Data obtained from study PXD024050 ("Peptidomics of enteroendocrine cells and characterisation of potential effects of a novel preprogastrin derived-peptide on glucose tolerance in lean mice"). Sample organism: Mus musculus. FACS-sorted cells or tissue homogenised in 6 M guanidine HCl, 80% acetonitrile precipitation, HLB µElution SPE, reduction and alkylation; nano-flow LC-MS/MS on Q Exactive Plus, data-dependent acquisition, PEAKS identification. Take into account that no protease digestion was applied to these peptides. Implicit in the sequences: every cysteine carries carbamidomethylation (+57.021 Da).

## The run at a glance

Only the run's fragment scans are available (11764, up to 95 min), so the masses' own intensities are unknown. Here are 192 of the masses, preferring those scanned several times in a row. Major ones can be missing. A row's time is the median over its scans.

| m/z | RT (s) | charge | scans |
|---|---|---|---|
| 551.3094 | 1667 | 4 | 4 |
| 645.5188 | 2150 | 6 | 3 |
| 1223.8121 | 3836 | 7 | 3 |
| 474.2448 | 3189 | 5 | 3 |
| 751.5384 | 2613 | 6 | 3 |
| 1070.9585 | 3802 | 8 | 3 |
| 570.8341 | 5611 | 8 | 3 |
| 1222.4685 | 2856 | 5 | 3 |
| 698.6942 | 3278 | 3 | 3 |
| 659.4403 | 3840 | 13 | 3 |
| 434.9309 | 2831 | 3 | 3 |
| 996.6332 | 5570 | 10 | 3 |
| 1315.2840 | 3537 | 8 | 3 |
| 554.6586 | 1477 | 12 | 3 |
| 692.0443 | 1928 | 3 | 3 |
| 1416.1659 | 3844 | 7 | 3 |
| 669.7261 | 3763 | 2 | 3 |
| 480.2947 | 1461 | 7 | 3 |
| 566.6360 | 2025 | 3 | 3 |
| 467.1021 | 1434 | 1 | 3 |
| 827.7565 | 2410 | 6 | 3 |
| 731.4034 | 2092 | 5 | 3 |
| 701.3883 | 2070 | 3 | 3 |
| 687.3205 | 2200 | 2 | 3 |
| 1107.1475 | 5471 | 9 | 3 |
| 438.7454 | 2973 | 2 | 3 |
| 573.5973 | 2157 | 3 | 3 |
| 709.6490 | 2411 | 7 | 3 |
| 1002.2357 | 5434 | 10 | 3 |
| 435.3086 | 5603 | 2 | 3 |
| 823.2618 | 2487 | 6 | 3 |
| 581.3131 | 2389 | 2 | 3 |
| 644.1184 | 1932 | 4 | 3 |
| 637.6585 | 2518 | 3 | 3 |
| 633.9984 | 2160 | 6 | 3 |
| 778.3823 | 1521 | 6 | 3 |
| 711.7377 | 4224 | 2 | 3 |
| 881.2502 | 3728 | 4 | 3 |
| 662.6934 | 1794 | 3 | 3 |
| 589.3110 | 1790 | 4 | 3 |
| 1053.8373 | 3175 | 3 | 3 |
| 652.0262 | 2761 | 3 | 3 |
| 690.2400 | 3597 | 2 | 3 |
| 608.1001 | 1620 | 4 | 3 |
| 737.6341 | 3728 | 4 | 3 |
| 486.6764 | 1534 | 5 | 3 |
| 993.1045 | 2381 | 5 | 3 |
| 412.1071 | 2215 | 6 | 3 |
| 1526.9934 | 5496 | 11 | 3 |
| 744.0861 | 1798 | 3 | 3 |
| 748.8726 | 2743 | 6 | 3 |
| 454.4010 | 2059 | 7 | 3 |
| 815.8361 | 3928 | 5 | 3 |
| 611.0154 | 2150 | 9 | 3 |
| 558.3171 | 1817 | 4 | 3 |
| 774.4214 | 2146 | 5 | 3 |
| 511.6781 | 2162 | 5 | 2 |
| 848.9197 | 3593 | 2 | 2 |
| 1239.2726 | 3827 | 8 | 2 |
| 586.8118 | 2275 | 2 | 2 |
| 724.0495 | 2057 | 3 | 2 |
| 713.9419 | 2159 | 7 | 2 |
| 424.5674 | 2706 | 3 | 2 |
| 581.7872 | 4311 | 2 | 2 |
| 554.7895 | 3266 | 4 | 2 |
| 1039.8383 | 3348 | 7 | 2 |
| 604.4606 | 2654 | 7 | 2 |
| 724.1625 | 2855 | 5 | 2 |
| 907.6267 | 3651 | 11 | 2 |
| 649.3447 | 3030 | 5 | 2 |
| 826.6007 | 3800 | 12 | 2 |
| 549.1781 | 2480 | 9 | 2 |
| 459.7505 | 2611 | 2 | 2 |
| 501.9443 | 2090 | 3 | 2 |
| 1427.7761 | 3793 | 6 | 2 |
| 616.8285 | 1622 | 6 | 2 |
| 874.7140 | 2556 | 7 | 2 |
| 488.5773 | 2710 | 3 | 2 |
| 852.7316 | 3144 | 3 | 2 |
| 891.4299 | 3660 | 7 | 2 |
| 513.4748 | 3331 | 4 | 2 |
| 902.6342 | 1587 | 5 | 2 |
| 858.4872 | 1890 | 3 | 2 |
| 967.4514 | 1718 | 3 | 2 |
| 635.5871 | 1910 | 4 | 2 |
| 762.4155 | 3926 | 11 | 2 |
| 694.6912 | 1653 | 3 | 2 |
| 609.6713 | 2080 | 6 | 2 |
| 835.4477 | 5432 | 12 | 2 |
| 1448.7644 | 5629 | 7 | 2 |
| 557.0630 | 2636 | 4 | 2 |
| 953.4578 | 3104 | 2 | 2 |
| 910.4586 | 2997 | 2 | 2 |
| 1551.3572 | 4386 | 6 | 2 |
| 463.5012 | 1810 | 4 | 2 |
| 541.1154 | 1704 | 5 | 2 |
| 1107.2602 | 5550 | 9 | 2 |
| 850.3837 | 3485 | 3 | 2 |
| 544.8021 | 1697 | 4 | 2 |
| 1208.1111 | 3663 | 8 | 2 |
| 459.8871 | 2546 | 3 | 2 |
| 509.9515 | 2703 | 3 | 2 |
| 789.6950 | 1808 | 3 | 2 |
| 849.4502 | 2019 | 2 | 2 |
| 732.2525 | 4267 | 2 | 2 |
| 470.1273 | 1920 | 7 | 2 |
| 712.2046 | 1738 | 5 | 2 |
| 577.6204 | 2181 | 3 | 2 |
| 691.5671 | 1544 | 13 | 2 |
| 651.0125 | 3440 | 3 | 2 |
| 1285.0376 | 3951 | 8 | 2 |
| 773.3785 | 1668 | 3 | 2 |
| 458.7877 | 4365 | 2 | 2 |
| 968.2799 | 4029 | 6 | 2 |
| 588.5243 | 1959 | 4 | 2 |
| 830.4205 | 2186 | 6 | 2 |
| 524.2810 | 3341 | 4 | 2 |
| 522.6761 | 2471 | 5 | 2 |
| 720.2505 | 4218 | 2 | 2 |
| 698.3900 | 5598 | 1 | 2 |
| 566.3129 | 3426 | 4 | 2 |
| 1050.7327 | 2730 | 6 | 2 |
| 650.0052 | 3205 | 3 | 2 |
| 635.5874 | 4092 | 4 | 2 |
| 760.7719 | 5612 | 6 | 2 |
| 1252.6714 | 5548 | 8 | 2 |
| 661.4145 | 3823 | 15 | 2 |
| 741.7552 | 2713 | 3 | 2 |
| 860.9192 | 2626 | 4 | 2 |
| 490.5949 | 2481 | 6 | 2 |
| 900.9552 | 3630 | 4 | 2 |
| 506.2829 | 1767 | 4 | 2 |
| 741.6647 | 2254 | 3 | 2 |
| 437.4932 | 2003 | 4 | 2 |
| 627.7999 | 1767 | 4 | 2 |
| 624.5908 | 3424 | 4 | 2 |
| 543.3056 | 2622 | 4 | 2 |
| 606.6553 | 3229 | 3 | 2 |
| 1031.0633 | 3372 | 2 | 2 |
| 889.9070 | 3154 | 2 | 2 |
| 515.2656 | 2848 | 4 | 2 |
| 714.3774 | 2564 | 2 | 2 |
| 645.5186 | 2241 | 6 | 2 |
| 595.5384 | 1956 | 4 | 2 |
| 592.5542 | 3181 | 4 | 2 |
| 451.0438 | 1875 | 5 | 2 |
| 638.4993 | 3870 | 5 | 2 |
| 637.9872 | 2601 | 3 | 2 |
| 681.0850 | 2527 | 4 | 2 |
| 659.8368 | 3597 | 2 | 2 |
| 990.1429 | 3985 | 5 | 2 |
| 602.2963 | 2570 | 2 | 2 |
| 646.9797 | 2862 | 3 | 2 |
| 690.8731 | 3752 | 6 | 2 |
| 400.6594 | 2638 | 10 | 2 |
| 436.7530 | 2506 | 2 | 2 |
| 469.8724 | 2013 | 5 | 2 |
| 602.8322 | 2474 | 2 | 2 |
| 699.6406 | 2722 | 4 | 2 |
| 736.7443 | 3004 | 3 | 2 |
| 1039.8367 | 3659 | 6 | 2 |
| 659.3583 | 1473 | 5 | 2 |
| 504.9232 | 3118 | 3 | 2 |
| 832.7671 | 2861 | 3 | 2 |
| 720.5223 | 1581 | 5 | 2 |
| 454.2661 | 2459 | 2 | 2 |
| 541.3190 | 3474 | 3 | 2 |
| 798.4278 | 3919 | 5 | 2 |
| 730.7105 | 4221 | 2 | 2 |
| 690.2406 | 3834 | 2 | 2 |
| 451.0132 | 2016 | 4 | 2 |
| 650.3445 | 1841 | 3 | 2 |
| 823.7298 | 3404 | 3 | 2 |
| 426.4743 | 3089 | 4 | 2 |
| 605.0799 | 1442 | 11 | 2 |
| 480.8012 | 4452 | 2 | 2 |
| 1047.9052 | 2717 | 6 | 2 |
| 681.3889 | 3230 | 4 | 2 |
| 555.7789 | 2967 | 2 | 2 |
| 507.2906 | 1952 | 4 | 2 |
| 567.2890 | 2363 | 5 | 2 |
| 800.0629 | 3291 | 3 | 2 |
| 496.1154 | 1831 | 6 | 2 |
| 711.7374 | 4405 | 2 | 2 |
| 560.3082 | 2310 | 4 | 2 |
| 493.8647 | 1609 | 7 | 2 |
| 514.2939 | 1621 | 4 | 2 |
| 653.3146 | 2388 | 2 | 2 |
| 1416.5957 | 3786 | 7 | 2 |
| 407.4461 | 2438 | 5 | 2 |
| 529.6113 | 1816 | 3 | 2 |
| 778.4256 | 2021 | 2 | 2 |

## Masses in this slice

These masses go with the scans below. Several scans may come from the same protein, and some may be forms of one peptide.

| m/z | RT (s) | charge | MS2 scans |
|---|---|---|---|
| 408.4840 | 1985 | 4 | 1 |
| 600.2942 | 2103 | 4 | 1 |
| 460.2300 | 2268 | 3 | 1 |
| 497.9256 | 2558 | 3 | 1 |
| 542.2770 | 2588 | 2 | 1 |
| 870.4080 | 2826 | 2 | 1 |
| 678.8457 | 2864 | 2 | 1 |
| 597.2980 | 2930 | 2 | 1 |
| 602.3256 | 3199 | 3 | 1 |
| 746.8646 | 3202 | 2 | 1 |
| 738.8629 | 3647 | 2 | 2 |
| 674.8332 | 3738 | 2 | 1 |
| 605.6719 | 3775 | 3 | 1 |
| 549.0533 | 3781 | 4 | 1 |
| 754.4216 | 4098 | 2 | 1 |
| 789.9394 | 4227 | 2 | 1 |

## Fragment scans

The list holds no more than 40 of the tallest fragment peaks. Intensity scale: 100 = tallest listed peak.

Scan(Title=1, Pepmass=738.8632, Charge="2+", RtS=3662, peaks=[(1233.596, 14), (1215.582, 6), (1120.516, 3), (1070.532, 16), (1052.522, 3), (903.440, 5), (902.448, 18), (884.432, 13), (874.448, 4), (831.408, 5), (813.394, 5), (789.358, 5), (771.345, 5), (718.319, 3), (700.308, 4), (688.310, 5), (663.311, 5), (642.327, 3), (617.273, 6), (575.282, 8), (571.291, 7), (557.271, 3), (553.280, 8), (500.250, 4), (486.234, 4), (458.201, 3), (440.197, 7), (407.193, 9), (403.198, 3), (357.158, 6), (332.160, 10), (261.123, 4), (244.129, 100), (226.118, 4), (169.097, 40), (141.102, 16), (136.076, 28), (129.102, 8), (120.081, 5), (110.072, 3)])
Assignments: 244.129: y3 +PAG; 407.193: y4 +Y; 575.282: y6 +PA; 169.097: b2 +AP; 332.160: b3 +Y; 486.234: b5 +PG; 557.271: b6 +A; 688.310: b7 +M; 789.358: b8 +T; 902.448: b9 +I; 1070.532: b11 +PA; 1233.596: b12 +Y; 226.118: y3-H2O; 771.345: b8-H2O; 884.432: b9-H2O; 1052.522: b11-H2O; 1215.582: b12-H2O; 141.102: a2; 874.448: a9; 261.123: internal-PY; 357.158: internal-PGAM; 403.198: internal-AYPA; 500.250: internal-PAYPA; 571.291: internal-PGAMTI; 617.273: internal-PYPGAM; 136.076: imm(Y)
Best match: APYPGAMTIPAYPAG
Confidence: high
Could also be: none in contention
Protein: Galectin-4 (Lgals4, Q8K419)

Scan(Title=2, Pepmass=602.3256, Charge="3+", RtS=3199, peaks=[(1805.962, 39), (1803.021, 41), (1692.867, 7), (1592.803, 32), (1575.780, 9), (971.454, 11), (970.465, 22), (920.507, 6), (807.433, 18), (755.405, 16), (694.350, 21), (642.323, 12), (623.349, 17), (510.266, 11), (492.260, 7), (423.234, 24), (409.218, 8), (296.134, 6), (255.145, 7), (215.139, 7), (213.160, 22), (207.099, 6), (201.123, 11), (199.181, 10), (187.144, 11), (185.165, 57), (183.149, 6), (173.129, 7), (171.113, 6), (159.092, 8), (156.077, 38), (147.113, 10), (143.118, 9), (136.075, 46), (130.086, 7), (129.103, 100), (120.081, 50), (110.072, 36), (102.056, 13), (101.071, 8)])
Assignments: 156.077: y1 +H; 255.145: y2 +V; 423.234: y4 +PA; 970.465: y9; 1592.803: y15; 213.160: b2 +LV; 185.165: a2; 296.134: internal-ASH; 409.218: internal-LASH; 110.072: imm(H); 120.081: imm(F)
Best match: LVTLASHLPSDFTPAVH
Confidence: fairly high
Could also be: none in contention
Protein: Hemoglobin subunit alpha (HBA, P01966, Bos taurus) (or a close relative), a common contaminant

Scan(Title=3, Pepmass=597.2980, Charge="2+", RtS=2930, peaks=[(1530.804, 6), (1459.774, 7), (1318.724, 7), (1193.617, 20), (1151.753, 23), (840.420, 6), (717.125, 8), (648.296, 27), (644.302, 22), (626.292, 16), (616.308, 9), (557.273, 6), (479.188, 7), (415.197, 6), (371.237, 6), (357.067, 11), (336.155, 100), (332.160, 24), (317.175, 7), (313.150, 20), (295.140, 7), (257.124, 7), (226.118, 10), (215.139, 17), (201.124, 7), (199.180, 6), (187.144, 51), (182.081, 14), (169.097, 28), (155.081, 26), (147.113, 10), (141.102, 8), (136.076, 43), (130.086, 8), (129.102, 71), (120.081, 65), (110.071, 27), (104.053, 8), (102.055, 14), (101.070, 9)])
Assignments: 182.081: y1 +Y; 336.155: y3 +PG; 648.296: y7; 215.139: b2 +TI; 840.420: b9-H2O; 187.144: a2; 226.118: internal-PAG; 313.150: internal-PAGS; 332.160: internal-PAY; 557.273: internal-PAYPAG; 136.076: imm(Y)
Best match: TIPAYPAGSPGY
Confidence: fairly high
Could also be: none in contention
Protein: Galectin-4 (Lgals4, Q8K419)

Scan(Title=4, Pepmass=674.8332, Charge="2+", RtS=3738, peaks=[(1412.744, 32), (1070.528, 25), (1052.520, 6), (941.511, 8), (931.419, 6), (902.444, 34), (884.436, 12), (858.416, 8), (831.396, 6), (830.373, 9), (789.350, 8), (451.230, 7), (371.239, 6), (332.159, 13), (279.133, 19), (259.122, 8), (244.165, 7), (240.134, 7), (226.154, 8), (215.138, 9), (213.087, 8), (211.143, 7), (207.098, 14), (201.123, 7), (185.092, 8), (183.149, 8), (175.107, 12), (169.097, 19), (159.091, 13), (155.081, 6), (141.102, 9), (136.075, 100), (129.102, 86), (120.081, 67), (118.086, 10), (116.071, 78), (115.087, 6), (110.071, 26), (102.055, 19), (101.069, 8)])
Against scan 1, the neutral mass is about 128.06 Da lighter. The peaks in common include that scan's b2, b3, b8, b9 and b11. Shifted by that mass: that scan's y3 to 116.071 (y1 here), y4 to 279.133 (y2 here).
Assignments: 116.071: y1 +P; 279.133: y2 +Y; 169.097: b2 +AP; 332.159: b3 +Y; 789.350: b8; 902.444: b9 +I; 1070.528: b11 +PA; 884.436: b9-H2O; 1052.520: b11-H2O; 141.102: a2; 155.081: internal-PG; 183.149: internal-IP-CO; 211.143: internal-IP; 215.138: internal-TI; 136.075: imm(Y)
Best match: APYPGAMTIPAYP
Confidence: high
Could also be: none in contention
Protein: Galectin-4 (Lgals4, Q8K419)

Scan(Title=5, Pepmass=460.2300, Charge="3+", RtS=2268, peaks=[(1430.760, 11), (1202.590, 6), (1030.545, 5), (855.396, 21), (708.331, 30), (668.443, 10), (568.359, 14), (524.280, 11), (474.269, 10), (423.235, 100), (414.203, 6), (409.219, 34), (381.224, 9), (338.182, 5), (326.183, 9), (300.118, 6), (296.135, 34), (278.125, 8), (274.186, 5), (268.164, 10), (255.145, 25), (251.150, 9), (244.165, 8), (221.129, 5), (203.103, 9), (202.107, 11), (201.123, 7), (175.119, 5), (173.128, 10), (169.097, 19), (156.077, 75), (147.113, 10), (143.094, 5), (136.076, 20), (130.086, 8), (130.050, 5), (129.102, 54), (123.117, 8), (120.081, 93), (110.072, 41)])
Compared with scan 2, this peptide measures about 426.29 Da lighter. Shared peaks include that scan's y1, y2 and y4.
Assignments: 156.077: y1 +H; 255.145: y2 +V; 326.183: y3 +A; 423.235: y4 +P; 524.280: y5 +T; 296.135: b3 +ASH; 409.219: b4 +L; 708.331: b7 +PSD; 855.396: b8 +F; 1202.590: y11-H2O; 278.125: b3-H2O; 381.224: a4; 169.097: internal-PA; 251.150: internal-HL; 268.164: internal-PAV; 300.118: internal-PSD; 338.182: internal-SHL; 110.072: imm(H); 120.081: imm(F)
Best match: ASHLPSDFTPAVH
Confidence: high
Could also be: none in contention
Protein: Hemoglobin subunit alpha (HBA, P01966, Bos taurus) (or a close relative), a common contaminant

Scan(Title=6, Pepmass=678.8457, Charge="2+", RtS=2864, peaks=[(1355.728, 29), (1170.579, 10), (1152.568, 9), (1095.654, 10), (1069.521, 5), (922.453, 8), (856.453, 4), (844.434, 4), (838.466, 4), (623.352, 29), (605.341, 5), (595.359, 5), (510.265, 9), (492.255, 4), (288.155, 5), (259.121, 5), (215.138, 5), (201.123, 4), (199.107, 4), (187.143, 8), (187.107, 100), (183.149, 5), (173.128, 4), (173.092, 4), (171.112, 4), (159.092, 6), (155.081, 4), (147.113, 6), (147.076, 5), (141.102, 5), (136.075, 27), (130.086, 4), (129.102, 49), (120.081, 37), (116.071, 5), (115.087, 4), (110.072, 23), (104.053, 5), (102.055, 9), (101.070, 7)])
Assignments: 187.107: y2 +PA; 288.155: y3 +T; 215.138: b2 +TL; 510.265: b5 +ASH; 623.352: b6 +L; 922.453: b9 +PSD; 1069.521: b10 +F; 1170.579: b11 +T; 492.255: b5-H2O; 605.341: b6-H2O; 1152.568: b11-H2O; 187.143: a2; 595.359: a6; 171.112: internal-TP-CO; 199.107: internal-TP; 110.072: imm(H); 120.081: imm(F)
Best match: TLASHLPSDFTPA
Confidence: high
Could also be: none in contention
Protein: Hemoglobin subunit alpha (HBA, P01966, Bos taurus) (or a close relative), a common contaminant

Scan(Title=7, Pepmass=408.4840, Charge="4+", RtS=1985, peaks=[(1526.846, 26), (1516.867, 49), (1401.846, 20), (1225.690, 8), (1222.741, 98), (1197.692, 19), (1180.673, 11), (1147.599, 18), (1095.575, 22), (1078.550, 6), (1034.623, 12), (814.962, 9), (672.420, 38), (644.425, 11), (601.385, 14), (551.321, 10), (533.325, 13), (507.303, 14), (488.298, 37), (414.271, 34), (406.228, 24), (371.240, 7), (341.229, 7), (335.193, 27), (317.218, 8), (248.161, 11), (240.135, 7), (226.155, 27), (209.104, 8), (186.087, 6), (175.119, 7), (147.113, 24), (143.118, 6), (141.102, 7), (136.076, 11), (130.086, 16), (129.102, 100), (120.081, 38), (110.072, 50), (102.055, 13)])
Assignments: 147.113: y1 +K; 248.161: y2 +T; 335.193: y3 +S; 406.228: y4 +A; 1401.846: y12; 1516.867: y13 +D; 1225.690: b10; 129.102: y1-H2O; 130.086: y1-NH3; 1095.575: b9-NH3; 1197.692: a10; 102.055: imm(E)
Best match: NDLRKLKDELASTK
Confidence: fairly high
Could also be: none in contention
Protein: B-cell receptor-associated protein 31 (Bcap31, Q61335)

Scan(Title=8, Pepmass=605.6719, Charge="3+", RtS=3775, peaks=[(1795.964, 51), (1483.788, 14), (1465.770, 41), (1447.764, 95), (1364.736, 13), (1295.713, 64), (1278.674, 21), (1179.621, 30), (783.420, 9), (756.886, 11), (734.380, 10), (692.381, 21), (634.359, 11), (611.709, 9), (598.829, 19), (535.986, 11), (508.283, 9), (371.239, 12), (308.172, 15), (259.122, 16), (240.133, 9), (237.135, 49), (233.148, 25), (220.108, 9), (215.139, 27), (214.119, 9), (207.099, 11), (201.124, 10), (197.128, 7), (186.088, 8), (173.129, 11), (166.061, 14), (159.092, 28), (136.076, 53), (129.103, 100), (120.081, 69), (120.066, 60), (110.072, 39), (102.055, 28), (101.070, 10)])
Assignments: 120.066: y1 +T; 233.148: y2 +L; 237.135: b2 +VH; 308.172: b3 +A; 508.283: b5 +SL; 598.829: b11(2+); 1295.713: b12 +V; 1483.788: b14 +ST; 102.055: y1-H2O; 215.139: y2-H2O; 734.380: b7-NH3; 1179.621: b11-NH3; 1278.674: b12-NH3; 1364.736: b13-H2O; 1465.770: b14-H2O; 783.420: b15-NH3(2+); 173.129: internal-SL-CO; 186.088: internal-AN; 201.124: internal-SL; 214.119: internal-NV; 110.072: imm(H); 120.081: imm(F)
Best match: VHASLDKFLANVSTVLT
Confidence: high
Could also be: none in contention
Protein: Hemoglobin subunit alpha (HBA, P01966, Bos taurus) (or a close relative), a common contaminant

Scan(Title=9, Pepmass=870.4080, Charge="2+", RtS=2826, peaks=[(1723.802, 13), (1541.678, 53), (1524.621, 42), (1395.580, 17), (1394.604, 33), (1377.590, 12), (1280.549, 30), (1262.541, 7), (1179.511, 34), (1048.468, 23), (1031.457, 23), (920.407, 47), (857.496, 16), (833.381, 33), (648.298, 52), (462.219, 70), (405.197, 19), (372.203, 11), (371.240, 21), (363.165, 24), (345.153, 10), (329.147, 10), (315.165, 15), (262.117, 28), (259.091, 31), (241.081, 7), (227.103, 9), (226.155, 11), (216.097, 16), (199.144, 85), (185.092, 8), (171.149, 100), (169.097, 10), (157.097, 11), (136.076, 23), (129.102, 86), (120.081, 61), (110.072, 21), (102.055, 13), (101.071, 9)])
Assignments: 405.197: y3 +KEE; 462.219: y4 +G; 648.298: y5 +W; 833.381: y7 +GQ; 920.407: y8 +S; 1048.468: y9 +Q; 1179.511: y10 +M; 1280.549: y11 +T; 1394.604: y12 +N; 1541.678: y13 +F; 199.144: b2 +VV; 259.091: y2-H2O; 1031.457: y9-NH3; 1262.541: y11-H2O; 1377.590: y12-NH3; 1524.621: y13-NH3; 171.149: a2; 216.097: internal-NT; 262.117: internal-FN; 315.165: internal-GKE; 345.153: internal-FNT-H2O; 363.165: internal-FNT; 372.203: internal-WGK; 101.071: imm(Q); 102.055: imm(E); 120.081: imm(F)
Best match: VVFNTMQSGQWGKEE
Confidence: high
Could also be: none in contention
Protein: Galectin-4 (Lgals4, Q8K419)

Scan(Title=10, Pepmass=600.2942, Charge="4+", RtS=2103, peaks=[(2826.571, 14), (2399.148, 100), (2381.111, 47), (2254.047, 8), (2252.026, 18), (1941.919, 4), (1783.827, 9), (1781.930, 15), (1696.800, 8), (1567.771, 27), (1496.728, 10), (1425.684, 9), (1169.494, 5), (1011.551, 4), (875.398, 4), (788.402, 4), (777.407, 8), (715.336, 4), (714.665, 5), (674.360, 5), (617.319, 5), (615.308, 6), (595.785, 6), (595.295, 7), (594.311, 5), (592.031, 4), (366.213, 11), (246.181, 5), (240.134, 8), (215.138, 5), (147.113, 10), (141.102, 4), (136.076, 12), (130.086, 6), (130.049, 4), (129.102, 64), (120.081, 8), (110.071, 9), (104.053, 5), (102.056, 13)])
Assignments: 147.113: y1 +K; 617.319: y5; 875.398: y7 +EE; 1169.494: y9 +YM; 1425.684: y11 +KK; 1496.728: y12 +A; 1567.771: y13 +A; 1696.800: y14 +E; 1783.827: y15 +S; 595.295: y15(3+); 1941.919: y17 +SA; 714.665: y19(3+) +AE; 615.308: b6; 2252.026: b20; 129.102: y1-H2O; 130.086: y1-NH3; 240.134: b2-NH3; 120.081: b2-H2O(2+); 595.785: parent-H2O(4+); 102.056: imm(E); 104.053: imm(M); 136.076: imm(Y)
Best match: KQAESASEAAKKYMEENDQLK
Confidence: high
Could also be: none in contention
Protein: B-cell receptor-associated protein 31 (Bcap31, Q61335)

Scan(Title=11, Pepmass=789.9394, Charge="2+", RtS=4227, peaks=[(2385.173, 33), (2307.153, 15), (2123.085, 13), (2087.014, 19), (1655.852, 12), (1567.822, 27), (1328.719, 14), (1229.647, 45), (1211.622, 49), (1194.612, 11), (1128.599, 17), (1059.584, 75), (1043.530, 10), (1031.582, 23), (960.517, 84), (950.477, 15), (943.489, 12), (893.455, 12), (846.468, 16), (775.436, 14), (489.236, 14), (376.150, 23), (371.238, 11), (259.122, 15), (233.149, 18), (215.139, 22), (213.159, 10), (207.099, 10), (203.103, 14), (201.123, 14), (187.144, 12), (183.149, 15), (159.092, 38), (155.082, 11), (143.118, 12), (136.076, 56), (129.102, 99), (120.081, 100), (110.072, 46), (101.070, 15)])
Assignments: 233.149: y2 +LT; 775.436: b7; 846.468: b8 +A; 960.517: b9 +N; 1059.584: b10 +V; 215.139: y2-H2O; 943.489: b9-NH3; 1128.599: b11-H2O; 1229.647: b12-H2O; 1328.719: b13-H2O; 120.081: imm(F)
Best match: ASLDKFLANVSTVLT
Confidence: fairly high
Could also be: none in contention
Protein: Hemoglobin subunit alpha (HBA, P01966, Bos taurus) (or a close relative), a common contaminant

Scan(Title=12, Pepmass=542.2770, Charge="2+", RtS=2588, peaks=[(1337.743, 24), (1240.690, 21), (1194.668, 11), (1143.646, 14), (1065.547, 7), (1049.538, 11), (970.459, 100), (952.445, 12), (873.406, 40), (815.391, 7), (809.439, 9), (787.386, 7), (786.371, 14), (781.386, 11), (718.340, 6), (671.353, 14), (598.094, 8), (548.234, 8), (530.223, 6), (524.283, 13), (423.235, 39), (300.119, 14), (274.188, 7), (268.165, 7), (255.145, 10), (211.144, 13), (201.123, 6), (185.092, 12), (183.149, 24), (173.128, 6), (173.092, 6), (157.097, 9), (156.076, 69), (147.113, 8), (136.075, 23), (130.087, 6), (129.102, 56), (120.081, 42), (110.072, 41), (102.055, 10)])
Against scan 5, the neutral mass is about 295.13 Da lighter. Shared peaks include that scan's y1, y2, y4 and y5.
Assignments: 156.076: y1 +H; 255.145: y2 +V; 423.235: y4 +PA; 524.283: y5 +T; 671.353: y6 +F; 786.371: y7 +D; 873.406: y8 +S; 970.459: y9 +P; 211.144: b2 +LP; 952.445: y9-H2O; 183.149: a2; 157.097: internal-PS-CO; 185.092: internal-PS; 268.165: internal-PAV; 300.119: internal-PSD; 548.234: internal-PSDFT; 110.072: imm(H); 120.081: imm(F)
Best match: LPSDFTPAVH
Confidence: high
Could also be: none in contention
Protein: Hemoglobin subunit alpha (HBA, P01966, Bos taurus) (or a close relative), a common contaminant

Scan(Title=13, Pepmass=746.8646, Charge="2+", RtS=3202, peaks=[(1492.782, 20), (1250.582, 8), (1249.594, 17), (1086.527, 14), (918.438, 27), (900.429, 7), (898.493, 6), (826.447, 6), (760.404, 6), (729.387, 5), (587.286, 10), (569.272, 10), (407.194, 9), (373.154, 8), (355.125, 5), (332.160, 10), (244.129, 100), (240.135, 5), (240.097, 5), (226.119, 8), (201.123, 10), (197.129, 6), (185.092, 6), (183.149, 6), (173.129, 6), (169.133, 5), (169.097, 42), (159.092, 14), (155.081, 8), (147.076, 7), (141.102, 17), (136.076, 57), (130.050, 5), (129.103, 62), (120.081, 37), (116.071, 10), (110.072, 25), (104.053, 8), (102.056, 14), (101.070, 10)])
Relative to scan 1, this peptide measures about 16.00 Da heavier. The peaks in common include scan 1's b2, b3, y3 and y4. Moved by the same mass: scan 1's b9 to 918.438, b11 to 1086.527, b12 to 1249.594.
Assignments: 147.076: y2 +AG; 244.129: y3 +P; 407.194: y4 +Y; 169.097: b2 +AP; 332.160: b3 +Y; 918.438: b9; 1086.527: b11 +PA; 1249.594: b12 +Y; 226.119: y3-H2O; 900.429: b9-H2O; 141.102: a2; 155.081: internal-PG; 373.154: internal-PGAM[Oxidation]; 587.286: internal-PGAM[Oxidation]TI; 104.053: imm(M); 136.076: imm(Y)
Best match: APYPGAM[Oxidation]TIPAYPAG
Confidence: medium
Could also be: APYP[Oxidation]GAMTIPAYPAG (very low)
The doubt is over which residue is modified.
Protein: Galectin-4 (Lgals4, Q8K419)

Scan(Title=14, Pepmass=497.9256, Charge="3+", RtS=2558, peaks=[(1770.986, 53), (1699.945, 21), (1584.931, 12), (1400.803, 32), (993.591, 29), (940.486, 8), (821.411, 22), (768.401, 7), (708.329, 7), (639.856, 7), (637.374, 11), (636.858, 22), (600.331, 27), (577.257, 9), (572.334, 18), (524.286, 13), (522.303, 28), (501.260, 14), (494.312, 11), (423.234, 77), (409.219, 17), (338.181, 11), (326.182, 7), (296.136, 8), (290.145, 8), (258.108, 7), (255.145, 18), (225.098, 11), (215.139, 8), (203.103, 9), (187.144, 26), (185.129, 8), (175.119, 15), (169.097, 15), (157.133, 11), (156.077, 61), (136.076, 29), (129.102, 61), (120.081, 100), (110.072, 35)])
Relative to scan 5, the neutral mass is about 113.09 Da heavier. Shared peaks include that scan's y1, y2, y3, y4 and y5. Moved by the same mass: scan 5's b3 to 409.219 (b4 here), b4 to 522.303 (b5 here), b7 to 821.411 (b8 here).
Assignments: 156.077: y1 +H; 255.145: y2 +V; 326.182: y3 +A; 423.234: y4 +P; 524.286: y5 +T; 185.129: b2 +LA; 409.219: b4 +SH; 522.303: b5 +L; 821.411: b8 +PSD; 157.133: a2; 494.312: a5; 169.097: internal-PA; 225.098: internal-SH; 296.136: internal-ASH; 338.181: internal-SHL; 110.072: imm(H); 120.081: imm(F)
Best match: LASHLPSDFTPAVH
Confidence: high
Could also be: none in contention
Protein: Hemoglobin subunit alpha (HBA, P01966, Bos taurus) (or a close relative), a common contaminant

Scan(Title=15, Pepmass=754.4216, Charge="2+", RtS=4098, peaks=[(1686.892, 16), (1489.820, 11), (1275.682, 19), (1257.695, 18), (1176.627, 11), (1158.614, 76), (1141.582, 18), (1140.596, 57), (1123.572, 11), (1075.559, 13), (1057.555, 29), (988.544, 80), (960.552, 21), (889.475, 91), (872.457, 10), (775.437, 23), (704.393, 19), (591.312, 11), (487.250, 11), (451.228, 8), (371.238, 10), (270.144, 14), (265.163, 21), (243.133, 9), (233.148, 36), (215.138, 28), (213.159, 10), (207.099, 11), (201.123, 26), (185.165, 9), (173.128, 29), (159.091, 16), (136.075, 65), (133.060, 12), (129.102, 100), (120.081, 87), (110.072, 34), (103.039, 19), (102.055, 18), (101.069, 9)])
Relative to scan 11, the neutral mass is about 71.04 Da lighter. The peaks in common include scan 11's y2. Shifted by that mass: scan 11's b7 to 704.393 (b6 here), b8 to 775.437 (b7 here), b9 to 889.475 (b8 here), b10 to 988.544 (b9 here).
Assignments: 233.148: y2 +LT; 201.123: b2 +SL; 591.312: b5 +DKF; 704.393: b6 +L; 775.437: b7 +A; 889.475: b8 +N; 988.544: b9 +V; 1075.559: b10 +S; 1176.627: b11 +T; 1275.682: b12 +V; 102.055: y1-H2O; 215.138: y2-H2O; 872.457: b8-NH3; 1057.555: b10-H2O; 1158.614: b11-H2O; 1257.695: b12-H2O; 173.128: a2; 960.552: a9; 185.165: internal-VL-CO; 213.159: internal-VL; 120.081: imm(F)
Best match: SLDKFLANVSTVLT
Confidence: high
Could also be: none in contention
Protein: Hemoglobin subunit alpha (HBA, P01966, Bos taurus) (or a close relative), a common contaminant

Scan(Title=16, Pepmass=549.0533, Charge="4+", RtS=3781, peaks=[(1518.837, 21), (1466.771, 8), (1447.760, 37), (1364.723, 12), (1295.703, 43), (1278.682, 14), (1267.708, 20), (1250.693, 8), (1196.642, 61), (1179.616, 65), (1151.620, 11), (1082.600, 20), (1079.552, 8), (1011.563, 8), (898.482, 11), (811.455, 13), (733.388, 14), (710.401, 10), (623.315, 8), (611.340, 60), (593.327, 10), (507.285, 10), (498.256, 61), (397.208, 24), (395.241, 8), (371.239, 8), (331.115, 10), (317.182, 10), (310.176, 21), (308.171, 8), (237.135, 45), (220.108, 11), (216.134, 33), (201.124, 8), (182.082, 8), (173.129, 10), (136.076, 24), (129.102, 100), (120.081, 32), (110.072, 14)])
Against scan 8, this peptide measures about 378.19 Da heavier. The peaks in common include scan 8's b2, b3 and b12. Shifted by that mass: that scan's y1 to 498.256 (y4 here), y2 to 611.340 (y5 here).
Assignments: 182.082: y1 +Y; 310.176: y2 +K; 397.208: y3 +S; 498.256: y4 +T; 611.340: y5 +L; 710.401: y6 +V; 811.455: y7 +T; 237.135: b2 +VH; 308.171: b3 +A; 623.315: b6 +SLD; 898.482: b8 +KF; 1011.563: b9 +L; 1082.600: b10 +A; 1196.642: b11 +N; 1295.703: b12 +V; 593.327: y5-H2O; 1179.616: b11-NH3; 1278.682: b12-NH3; 1364.723: b13-H2O; 1466.771: b14-NH3; 1267.708: a12; 173.129: internal-SL-CO; 201.124: internal-SL; 216.134: internal-SK; 317.182: internal-TSK; 110.072: imm(H); 120.081: imm(F); 136.076: imm(Y)
Best match: VHASLDKFLANVSTVLTSKY
Confidence: high
Could also be: none in contention
Protein: Hemoglobin subunit alpha (HBA, P01966, Bos taurus) (or a close relative), a common contaminant

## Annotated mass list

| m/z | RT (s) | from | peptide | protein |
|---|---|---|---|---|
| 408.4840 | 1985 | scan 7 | NDLRKLKDELASTK | Bcap31 |
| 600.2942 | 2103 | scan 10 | KQAESASEAAKKYMEENDQLK | Bcap31 |
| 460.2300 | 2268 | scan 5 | ASHLPSDFTPAVH | HBA of Bos taurus (or a close relative), a contaminant |
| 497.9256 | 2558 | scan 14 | LASHLPSDFTPAVH | HBA of Bos taurus (or a close relative), a contaminant |
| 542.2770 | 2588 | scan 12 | LPSDFTPAVH | HBA of Bos taurus (or a close relative), a contaminant |
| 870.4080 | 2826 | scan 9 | VVFNTMQSGQWGKEE | Lgals4 |
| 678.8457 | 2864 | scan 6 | TLASHLPSDFTPA | HBA of Bos taurus (or a close relative), a contaminant |
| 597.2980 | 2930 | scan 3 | TIPAYPAGSPGY | Lgals4 |
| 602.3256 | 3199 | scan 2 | LVTLASHLPSDFTPAVH | HBA of Bos taurus (or a close relative), a contaminant |
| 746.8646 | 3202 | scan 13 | APYPGAM[Oxidation]TIPAYPAG (site uncertain) | Lgals4 |
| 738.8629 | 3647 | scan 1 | APYPGAMTIPAYPAG | Lgals4 |
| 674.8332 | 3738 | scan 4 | APYPGAMTIPAYP | Lgals4 |
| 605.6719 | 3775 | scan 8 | VHASLDKFLANVSTVLT | HBA of Bos taurus (or a close relative), a contaminant |
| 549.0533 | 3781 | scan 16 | VHASLDKFLANVSTVLTSKY | HBA of Bos taurus (or a close relative), a contaminant |
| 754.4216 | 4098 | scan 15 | SLDKFLANVSTVLT | HBA of Bos taurus (or a close relative), a contaminant |
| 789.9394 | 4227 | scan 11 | ASLDKFLANVSTVLT | HBA of Bos taurus (or a close relative), a contaminant |

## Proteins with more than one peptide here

- Scans 1, 3, 4, 9 and 13: 4 peptides of Galectin-4 (Lgals4, Q8K419). These scans cover residues 74-88 and 157-175 of its 326 residues.
- Scans 2, 5, 6, 8, 11, 12, 14, 15 and 16: 9 peptides of Hemoglobin subunit alpha (HBA, P01966, Bos taurus), a common contaminant. These scans cover residues 107-141 of its 142 residues.
- Scans 7 and 10: 2 peptides of B-cell receptor-associated protein 31 (Bcap31, Q61335). These scans cover residues 138-158 and 185-198 of its 245 residues.